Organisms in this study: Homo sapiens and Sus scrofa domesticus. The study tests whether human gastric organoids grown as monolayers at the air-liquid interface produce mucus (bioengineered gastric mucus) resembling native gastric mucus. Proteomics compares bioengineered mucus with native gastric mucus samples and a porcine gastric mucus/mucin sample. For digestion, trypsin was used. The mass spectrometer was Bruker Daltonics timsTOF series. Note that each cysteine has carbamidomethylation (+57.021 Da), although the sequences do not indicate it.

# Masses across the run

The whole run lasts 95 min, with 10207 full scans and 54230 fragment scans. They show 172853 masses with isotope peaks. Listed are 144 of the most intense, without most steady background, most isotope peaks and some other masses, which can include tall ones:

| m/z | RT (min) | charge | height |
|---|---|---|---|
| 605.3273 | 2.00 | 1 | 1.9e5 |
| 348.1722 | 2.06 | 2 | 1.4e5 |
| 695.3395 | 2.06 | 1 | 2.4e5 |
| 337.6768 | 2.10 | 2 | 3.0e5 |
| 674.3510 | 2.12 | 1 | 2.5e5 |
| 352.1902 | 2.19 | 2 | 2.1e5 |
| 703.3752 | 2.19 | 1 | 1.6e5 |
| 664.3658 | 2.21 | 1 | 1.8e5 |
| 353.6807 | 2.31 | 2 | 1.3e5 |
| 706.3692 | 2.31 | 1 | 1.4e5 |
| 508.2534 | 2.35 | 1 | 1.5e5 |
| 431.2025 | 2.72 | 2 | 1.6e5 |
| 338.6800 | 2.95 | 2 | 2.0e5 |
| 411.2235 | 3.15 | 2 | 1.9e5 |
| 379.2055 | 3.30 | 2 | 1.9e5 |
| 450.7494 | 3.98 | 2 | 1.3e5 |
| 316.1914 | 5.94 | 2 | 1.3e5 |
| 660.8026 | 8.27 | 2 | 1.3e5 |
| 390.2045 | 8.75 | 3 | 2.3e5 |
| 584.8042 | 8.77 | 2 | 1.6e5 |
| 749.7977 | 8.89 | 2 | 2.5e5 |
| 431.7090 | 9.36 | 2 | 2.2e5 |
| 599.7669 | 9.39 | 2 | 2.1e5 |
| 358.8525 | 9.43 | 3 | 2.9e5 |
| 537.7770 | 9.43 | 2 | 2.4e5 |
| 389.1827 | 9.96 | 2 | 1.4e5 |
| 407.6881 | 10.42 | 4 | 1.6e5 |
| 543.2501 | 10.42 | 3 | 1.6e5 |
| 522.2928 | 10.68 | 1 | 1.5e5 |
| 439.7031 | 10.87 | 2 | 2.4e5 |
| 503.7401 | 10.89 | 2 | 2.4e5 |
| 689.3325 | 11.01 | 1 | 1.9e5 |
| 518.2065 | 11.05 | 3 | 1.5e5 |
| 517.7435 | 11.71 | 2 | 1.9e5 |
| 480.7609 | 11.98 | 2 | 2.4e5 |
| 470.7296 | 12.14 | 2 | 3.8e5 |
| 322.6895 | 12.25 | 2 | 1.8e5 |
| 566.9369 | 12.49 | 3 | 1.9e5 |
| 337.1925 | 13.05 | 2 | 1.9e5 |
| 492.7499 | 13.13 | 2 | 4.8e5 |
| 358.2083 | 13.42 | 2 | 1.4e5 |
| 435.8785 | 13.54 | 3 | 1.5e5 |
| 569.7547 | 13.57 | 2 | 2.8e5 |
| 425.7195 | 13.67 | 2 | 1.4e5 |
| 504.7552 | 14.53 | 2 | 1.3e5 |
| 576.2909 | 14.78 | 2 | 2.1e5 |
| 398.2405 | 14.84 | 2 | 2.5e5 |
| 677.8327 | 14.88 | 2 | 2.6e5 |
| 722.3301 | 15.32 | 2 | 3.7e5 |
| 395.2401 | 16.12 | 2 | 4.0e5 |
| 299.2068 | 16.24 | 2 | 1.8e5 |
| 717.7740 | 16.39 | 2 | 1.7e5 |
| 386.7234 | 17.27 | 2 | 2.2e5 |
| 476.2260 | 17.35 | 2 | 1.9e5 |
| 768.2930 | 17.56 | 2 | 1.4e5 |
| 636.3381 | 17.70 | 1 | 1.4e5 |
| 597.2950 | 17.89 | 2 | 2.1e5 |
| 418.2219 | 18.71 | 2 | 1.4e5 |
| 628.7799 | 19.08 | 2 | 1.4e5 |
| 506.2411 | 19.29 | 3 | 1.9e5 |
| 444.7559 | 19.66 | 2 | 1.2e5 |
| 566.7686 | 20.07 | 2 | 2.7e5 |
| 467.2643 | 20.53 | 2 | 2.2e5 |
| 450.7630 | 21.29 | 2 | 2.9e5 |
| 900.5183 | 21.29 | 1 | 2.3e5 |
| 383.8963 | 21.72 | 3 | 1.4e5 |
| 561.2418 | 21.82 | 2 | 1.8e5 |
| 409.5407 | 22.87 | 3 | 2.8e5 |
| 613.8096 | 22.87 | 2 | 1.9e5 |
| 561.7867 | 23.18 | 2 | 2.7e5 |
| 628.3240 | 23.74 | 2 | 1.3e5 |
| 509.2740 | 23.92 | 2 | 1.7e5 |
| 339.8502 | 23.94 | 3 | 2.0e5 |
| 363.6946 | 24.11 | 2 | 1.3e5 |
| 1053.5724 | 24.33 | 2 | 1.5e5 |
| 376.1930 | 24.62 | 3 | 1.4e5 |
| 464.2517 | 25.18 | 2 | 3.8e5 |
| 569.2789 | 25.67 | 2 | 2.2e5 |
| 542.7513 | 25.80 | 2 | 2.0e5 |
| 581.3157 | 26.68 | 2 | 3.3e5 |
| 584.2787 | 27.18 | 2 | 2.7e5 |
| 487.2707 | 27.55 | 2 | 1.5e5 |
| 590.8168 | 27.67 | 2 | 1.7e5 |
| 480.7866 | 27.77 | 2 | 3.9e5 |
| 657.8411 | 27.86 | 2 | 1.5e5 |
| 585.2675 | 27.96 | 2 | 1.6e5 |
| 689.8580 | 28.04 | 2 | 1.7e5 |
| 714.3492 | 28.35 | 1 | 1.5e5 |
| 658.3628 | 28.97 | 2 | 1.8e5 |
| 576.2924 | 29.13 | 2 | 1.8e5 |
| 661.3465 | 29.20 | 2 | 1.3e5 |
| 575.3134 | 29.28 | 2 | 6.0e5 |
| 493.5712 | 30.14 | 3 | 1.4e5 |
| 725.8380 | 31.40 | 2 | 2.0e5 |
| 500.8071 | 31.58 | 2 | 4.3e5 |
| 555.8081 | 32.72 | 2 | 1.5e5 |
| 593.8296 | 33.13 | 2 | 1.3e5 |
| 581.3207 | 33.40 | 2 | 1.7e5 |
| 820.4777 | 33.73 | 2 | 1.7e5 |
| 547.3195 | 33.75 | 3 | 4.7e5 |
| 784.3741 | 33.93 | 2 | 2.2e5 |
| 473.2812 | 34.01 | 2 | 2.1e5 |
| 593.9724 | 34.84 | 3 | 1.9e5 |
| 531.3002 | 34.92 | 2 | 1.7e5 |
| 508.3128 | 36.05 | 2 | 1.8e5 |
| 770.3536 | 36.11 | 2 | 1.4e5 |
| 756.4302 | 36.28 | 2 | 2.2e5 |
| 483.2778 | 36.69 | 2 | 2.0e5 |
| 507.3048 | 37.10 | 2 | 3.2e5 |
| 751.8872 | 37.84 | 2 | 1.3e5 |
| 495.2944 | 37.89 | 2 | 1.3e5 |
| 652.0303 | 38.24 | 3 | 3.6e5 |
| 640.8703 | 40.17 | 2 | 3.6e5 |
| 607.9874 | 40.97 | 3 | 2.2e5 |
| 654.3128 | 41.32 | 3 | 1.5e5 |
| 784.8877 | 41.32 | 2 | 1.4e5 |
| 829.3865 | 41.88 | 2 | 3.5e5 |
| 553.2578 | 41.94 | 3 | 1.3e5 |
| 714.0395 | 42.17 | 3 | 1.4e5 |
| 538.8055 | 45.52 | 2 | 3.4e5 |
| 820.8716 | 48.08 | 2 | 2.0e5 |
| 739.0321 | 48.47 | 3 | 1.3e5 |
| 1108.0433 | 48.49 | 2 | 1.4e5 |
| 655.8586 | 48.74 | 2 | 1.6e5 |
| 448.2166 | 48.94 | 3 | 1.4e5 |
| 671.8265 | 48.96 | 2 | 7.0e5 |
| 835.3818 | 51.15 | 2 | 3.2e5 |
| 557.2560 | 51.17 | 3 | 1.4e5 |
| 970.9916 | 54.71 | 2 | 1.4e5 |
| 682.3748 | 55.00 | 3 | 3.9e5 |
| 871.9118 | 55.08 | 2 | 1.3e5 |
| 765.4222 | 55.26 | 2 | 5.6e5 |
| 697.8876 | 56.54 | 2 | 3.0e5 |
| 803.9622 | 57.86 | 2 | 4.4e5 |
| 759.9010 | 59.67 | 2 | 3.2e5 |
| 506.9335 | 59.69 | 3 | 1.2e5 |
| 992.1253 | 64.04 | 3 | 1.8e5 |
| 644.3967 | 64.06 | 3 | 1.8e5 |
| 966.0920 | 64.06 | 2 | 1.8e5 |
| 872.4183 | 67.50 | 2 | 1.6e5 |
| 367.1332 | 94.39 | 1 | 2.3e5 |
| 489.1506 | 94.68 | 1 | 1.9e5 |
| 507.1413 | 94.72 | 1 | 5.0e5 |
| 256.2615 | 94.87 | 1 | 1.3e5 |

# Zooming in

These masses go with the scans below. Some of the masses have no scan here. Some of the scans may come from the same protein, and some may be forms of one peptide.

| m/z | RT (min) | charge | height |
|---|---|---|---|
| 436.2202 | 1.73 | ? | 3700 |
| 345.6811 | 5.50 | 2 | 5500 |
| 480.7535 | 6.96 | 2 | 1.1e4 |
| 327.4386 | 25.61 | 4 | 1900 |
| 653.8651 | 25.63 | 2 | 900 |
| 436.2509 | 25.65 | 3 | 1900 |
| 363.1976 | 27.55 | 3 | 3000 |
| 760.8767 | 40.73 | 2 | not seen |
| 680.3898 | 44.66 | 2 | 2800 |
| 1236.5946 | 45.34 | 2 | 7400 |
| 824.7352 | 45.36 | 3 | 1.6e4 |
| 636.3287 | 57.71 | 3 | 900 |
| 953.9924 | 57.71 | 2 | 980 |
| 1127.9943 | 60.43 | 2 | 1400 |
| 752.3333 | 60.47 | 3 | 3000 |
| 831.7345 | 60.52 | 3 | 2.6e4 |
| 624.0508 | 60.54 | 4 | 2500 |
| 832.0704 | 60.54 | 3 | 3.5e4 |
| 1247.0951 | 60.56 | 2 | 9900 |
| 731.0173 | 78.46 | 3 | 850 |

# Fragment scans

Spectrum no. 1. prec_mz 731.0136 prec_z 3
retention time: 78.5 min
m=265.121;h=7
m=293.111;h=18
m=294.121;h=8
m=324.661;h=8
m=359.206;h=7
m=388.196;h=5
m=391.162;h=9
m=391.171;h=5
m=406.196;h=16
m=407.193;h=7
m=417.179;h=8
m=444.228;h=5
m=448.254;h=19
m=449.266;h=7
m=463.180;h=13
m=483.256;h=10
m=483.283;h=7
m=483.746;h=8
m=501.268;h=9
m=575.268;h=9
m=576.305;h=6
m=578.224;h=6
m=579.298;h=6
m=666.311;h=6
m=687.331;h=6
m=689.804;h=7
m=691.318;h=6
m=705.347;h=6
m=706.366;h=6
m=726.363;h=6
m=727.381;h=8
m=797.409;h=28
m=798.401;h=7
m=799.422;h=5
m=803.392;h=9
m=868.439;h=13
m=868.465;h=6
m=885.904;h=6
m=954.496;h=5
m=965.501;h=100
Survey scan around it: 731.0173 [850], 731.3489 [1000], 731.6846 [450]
Candidate: EYIIEGFENMPAAFMGMLK (near certain)
Peak annotations: 965.501 [y9], 797.409 [y7], 448.254 [y4], 293.111 [b2], 406.196 [b3], 463.180 [EGFE internal], 868.439 [y8], 483.256 [y9++], 501.268 [b4-H2O], 391.162 [FEN internal], 265.121 [a2], 687.331 [b6-H2O], 726.363 [y6], 705.347 [b6], 579.298 [y5]

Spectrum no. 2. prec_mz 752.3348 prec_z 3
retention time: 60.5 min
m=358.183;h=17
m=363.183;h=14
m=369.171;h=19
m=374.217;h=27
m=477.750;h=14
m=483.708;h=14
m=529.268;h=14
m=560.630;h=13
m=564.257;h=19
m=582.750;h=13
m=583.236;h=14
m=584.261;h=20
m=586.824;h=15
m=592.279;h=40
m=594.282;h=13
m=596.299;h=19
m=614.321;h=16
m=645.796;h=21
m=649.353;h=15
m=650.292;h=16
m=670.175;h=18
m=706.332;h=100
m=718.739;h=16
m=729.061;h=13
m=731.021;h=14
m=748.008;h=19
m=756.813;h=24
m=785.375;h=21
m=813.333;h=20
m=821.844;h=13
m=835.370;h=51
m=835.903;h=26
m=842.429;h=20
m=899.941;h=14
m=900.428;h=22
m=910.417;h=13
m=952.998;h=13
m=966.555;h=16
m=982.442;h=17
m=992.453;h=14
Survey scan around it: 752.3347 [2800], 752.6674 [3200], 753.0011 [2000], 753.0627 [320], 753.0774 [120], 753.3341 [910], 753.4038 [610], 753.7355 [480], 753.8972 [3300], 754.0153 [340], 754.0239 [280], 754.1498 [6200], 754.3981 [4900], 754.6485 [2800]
Candidate: GGSGELLENTMEAMENSMAQR (very likely)
Peak annotations: 706.332 [y6], 835.370 [y7], 592.279 [y5], 374.217 [y3], 756.813 [y13++], 596.299 [b7-H2O], 614.321 [b7], 483.708 [y8++]

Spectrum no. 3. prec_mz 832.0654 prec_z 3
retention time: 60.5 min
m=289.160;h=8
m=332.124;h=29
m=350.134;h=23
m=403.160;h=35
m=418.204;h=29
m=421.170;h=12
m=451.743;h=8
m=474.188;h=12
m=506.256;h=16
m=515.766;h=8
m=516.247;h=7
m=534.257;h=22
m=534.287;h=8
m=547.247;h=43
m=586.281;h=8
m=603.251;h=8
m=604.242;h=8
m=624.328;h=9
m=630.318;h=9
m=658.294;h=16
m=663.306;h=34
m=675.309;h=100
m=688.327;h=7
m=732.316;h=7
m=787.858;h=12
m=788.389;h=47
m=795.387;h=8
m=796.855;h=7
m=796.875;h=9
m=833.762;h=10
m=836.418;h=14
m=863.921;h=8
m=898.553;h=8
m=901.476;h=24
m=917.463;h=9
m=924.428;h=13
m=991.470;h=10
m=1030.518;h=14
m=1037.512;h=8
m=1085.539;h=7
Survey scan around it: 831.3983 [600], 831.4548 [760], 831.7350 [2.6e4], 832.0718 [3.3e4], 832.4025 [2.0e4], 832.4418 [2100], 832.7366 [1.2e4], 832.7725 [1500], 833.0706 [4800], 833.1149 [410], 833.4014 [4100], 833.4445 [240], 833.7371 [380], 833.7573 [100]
Candidate: DFSALESQLQDTQELLQEENR with an M+1 precursor (very likely)
Peak annotations: 675.309 [y5], 788.389 [y6], 547.247 [y4], 403.160 [b4-H2O], 663.306 [b6], 332.124 [b3-H2O], 418.204 [y3], 901.476 [y7], 350.134 [b3], 534.257 [b5], 1030.518 [y8], 421.170 [b4], 991.470 [b9], 630.318 [y10++], 289.160 [y2], 863.921 [y14-NH3++], 515.766 [y8++], 516.247 [b5-H2O], 732.316 [b7-H2O]

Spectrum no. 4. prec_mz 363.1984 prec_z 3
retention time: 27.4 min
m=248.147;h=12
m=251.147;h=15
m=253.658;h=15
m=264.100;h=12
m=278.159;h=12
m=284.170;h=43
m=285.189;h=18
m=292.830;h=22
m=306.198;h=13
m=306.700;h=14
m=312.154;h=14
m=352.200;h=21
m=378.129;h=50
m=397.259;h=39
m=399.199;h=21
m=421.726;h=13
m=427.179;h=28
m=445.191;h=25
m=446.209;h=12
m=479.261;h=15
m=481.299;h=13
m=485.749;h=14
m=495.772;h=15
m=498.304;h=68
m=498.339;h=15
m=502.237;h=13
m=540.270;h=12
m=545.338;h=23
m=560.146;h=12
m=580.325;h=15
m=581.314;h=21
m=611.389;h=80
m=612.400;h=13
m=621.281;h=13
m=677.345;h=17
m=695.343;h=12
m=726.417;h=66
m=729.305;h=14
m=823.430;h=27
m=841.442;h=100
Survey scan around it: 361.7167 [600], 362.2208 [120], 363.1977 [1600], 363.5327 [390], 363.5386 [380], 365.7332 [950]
Candidate: VFDDLTLHK (near certain)
Peak annotations: 841.442 [y7], 611.389 [y5], 498.304 [y4], 726.417 [y6], 378.129 [FDD internal], 284.170 [y2], 397.259 [y3], 823.430 [y7-H2O], 445.191 [DDLT internal], 352.200 [TLH internal], 485.749 [y8-H2O++], 306.198 [y5++]

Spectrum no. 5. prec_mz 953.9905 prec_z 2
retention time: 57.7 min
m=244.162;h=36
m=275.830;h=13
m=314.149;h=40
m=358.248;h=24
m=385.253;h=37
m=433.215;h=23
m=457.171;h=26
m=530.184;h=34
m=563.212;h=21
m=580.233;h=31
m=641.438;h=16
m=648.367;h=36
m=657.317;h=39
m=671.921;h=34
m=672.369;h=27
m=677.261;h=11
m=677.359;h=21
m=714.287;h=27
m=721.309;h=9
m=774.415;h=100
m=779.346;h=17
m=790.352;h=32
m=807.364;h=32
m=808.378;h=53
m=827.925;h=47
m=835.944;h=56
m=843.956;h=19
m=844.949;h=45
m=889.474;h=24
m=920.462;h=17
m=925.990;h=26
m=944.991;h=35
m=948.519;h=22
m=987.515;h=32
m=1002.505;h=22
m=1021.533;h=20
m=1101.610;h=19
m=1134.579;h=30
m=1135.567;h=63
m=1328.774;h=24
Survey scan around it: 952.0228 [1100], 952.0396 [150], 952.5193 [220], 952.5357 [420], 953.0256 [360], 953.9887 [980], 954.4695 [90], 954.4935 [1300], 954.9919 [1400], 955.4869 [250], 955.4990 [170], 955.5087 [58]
Candidate: GYPDFNLIVNPYEPIR (very likely)
Peak annotations: 774.415 [y6], 385.253 [y3], 944.991 [precursor-H2O++], 790.352 [b7-NH3], 987.515 [y8], 807.364 [b7], 580.233 [b5], 1002.505 [b9-NH3], 677.359 [y5], 843.956 [y14++], 920.462 [b8], 677.261 [b6-NH3]

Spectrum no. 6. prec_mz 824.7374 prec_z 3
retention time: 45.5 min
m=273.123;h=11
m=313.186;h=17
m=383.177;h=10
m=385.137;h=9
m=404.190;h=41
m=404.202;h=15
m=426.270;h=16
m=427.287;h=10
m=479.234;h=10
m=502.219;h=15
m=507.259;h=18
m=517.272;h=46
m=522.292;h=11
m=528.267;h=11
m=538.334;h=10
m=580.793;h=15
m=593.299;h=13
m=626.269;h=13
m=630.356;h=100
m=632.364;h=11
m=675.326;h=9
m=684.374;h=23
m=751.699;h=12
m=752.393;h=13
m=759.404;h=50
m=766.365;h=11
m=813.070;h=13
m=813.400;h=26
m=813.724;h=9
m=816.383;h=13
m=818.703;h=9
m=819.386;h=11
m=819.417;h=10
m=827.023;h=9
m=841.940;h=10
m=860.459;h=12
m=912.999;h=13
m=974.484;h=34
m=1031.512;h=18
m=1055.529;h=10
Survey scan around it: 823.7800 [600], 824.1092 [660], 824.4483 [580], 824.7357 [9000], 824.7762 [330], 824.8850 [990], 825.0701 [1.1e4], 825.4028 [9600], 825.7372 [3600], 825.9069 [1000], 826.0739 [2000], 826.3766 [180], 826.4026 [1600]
Candidate: IAQLEEELEEEQGNTELINDR (near certain)
Peak annotations: 630.356 [y5], 759.404 [y6], 517.272 [y4], 404.190 [y3], 974.484 [y8], 813.400 [b7], 1031.512 [y9], 507.259 [y9-H2O++], 313.186 [b3], 426.270 [b4], 860.459 [y7], 273.123 [y2-NH3], 1055.529 [b9], 479.234 [y8-NH3++]

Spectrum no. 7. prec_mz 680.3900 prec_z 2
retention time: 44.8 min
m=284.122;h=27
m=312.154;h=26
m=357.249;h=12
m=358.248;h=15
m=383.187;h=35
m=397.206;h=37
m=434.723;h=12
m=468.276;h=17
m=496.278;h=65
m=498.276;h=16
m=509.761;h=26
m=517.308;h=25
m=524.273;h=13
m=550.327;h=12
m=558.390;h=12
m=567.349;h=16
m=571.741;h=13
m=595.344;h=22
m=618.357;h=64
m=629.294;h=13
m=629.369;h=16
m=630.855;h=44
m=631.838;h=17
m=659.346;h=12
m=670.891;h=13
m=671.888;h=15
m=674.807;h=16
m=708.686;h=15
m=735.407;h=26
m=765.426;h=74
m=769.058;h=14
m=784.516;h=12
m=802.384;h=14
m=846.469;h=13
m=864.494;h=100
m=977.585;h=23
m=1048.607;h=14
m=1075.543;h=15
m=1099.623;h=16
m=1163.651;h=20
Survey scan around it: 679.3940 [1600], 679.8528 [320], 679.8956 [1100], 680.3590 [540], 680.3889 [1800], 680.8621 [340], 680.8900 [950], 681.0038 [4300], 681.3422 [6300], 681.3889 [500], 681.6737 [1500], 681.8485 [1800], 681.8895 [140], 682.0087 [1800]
Candidate: VPDALVFTIQTR (near certain)
Peak annotations: 864.494 [y7], 765.426 [y6], 496.278 [b5], 618.357 [y5], 630.855 [y11++], 397.206 [PDAL internal], 383.187 [b4], 284.122 [PDA internal], 312.154 [b3], 517.308 [y4], 977.585 [y8], 595.344 [b6], 1163.651 [y10], 567.349 [a6], 1048.607 [y9], 846.469 [y7-H2O]

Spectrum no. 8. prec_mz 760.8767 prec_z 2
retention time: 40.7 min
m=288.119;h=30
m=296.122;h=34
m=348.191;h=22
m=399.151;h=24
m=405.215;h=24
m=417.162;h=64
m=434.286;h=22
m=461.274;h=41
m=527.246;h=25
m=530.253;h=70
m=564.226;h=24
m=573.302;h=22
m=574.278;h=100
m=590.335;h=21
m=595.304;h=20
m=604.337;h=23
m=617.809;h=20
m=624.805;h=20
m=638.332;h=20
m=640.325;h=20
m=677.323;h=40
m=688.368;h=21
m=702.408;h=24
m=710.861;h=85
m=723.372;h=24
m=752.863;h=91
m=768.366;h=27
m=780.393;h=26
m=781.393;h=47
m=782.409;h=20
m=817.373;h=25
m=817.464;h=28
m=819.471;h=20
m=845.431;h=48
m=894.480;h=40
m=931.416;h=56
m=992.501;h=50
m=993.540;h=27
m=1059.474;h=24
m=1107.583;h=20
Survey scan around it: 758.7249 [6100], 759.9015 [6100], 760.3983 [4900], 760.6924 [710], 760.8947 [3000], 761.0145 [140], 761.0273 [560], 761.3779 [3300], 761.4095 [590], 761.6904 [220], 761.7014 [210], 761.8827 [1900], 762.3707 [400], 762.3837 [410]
Candidate: none found

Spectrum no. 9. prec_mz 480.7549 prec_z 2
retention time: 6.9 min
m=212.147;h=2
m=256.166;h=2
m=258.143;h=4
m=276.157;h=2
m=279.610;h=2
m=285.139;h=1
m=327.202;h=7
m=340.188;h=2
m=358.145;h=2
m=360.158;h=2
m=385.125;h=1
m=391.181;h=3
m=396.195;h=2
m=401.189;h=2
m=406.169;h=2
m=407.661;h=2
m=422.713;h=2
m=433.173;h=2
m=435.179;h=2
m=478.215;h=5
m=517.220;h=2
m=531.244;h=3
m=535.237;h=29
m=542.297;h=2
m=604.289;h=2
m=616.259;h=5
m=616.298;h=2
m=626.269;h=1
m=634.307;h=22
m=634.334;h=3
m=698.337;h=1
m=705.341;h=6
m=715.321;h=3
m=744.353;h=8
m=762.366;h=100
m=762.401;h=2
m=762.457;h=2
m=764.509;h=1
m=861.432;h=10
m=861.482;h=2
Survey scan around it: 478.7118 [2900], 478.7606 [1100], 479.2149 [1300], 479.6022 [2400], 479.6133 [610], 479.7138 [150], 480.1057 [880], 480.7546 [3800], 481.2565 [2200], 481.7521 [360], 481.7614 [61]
Candidate: VVGAVGSDEK (near certain)
Peak annotations: 762.366 [y8], 535.237 [y5], 634.307 [y6], 861.432 [y9], 744.353 [y8-H2O], 327.202 [b4], 705.341 [y7], 478.215 [y4], 258.143 [y2-H2O], 391.181 [y3], 256.166 [b3], 517.220 [y5-H2O], 616.298 [y6-H2O], 422.713 [y9-NH3++], 276.157 [y2]

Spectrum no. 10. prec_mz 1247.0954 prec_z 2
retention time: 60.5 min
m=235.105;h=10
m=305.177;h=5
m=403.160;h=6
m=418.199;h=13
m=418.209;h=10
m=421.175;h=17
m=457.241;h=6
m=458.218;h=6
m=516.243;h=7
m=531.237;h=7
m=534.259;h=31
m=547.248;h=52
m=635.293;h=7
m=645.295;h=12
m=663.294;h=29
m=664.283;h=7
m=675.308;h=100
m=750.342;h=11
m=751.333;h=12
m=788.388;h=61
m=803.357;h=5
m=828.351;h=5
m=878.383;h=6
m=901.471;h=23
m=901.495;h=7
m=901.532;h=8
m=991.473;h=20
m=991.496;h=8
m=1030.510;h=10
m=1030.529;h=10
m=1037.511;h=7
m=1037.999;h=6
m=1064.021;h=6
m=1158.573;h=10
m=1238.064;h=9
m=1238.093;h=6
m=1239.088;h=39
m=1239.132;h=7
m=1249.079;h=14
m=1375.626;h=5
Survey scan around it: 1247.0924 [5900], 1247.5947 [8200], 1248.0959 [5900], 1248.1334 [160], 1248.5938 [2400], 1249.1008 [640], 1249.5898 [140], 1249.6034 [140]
Candidate: DFSALESQLQDTQELLQEENR (near certain)
Peak annotations: 675.308 [y5], 788.388 [y6], 547.248 [y4], 534.259 [b5], 663.294 [b6], 901.471 [y7], 991.473 [b9], 421.175 [b4], 645.295 [b6-H2O], 750.342 [b7], 1158.573 [y9], 235.105 [a2], 1030.510 [y8], 418.209 [y3], 516.243 [b5-H2O], 403.160 [b4-H2O], 878.383 [b8], 1238.093 [precursor-H2O++], 457.241 [SQLQ internal], 1064.021 [y18-NH3++]

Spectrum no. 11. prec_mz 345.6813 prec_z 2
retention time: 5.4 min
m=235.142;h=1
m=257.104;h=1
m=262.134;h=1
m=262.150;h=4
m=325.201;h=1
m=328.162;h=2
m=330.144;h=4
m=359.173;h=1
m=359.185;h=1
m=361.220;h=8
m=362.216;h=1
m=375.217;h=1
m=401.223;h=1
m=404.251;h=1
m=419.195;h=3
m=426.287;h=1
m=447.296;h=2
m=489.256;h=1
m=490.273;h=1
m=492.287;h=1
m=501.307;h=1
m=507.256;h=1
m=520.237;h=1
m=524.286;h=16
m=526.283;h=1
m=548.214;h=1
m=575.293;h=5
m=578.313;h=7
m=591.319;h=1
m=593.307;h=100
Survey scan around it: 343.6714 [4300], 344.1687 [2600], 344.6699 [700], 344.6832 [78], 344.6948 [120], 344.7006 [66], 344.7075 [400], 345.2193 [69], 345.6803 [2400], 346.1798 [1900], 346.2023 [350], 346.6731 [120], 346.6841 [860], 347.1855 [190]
Candidate: SGNAVSR (likely)
Peak annotations: 361.220 [y3], 330.144 [b4], 262.150 [y2]

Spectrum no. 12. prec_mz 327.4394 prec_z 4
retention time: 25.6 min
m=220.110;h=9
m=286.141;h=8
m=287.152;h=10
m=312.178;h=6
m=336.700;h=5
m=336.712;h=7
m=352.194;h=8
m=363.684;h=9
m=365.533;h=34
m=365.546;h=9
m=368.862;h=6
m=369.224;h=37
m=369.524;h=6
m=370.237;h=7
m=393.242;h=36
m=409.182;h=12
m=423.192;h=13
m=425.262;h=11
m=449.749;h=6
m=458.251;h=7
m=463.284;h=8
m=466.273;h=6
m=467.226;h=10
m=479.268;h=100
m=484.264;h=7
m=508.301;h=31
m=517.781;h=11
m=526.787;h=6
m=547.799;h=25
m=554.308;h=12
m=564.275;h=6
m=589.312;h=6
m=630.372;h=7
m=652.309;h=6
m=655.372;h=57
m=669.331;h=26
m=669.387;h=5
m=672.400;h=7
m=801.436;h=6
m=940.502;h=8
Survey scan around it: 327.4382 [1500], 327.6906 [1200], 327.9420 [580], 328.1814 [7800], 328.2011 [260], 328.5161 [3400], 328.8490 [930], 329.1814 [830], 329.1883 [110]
Candidate: LVHGDIFRPPR (near certain)
Peak annotations: 479.268 [y8++], 655.372 [y5-NH3], 369.224 [y3], 393.242 [y6++], 365.533 [y9+++], 508.301 [y4-NH3], 547.799 [y9++], 409.182 [VHGD internal], 352.194 [y3-NH3], 940.502 [y8-NH3], 286.141 [GDI internal], 672.400 [y5], 336.700 [y5++]

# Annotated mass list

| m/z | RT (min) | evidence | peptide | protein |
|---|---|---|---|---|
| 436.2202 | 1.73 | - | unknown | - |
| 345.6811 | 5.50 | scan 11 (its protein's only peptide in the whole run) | SGNAVSR (uncertain) | Complement C1q tumor necrosis factor-related protein 1 (A0A480HJ60), if the peptide is right (rests on one peptide) |
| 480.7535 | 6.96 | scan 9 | VVGAVGSDEK | PTGR1 |
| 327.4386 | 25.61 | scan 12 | LVHGDIFRPPR | TM9SF2 |
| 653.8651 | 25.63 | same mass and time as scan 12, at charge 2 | LVHGDIFRPPR | TM9SF2 |
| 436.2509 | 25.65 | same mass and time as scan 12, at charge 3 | LVHGDIFRPPR | TM9SF2 |
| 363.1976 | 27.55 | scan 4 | VFDDLTLHK | KRT20 (or a close relative) |
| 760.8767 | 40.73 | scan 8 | unknown | - |
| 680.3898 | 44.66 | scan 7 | VPDALVFTIQTR | OASL |
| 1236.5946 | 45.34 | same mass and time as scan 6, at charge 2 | IAQLEEELEEEQGNTELINDR | MYH9 |
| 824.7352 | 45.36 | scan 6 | IAQLEEELEEEQGNTELINDR | MYH9 |
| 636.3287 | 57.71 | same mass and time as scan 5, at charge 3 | GYPDFNLIVNPYEPIR | OASL |
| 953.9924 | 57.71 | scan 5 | GYPDFNLIVNPYEPIR | OASL |
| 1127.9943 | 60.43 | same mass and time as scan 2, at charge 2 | GGSGELLENTMEAMENSMAQR | GDPD3 |
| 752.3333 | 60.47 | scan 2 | GGSGELLENTMEAMENSMAQR | GDPD3 |
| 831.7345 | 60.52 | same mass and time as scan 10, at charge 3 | DFSALESQLQDTQELLQEENR | MYH9 |
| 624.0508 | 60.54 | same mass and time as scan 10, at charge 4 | DFSALESQLQDTQELLQEENR | MYH9 |
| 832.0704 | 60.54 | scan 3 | DFSALESQLQDTQELLQEENR with an M+1 precursor | MYH9 |
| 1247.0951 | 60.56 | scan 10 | DFSALESQLQDTQELLQEENR | MYH9 |
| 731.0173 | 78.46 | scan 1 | EYIIEGFENMPAAFMGMLK | PTGR1 |

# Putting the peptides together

- Scans 1 and 9: 2 peptides of Prostaglandin reductase 1 (PTGR1, Q14914). These scans cover residues 169-178 and 300-318 of its 329 residues.
- Scans 3, 6 and 10: 2 peptides of Myosin-9 (MYH9, P35579). These scans cover residues 1302-1322 and 1731-1751 of its 1960 residues.
- Scans 5 and 7: 2 peptides of 2'-5'-oligoadenylate synthase-like protein (OASL, Q15646). These scans cover residues 132-143 and 362-377 of its 514 residues.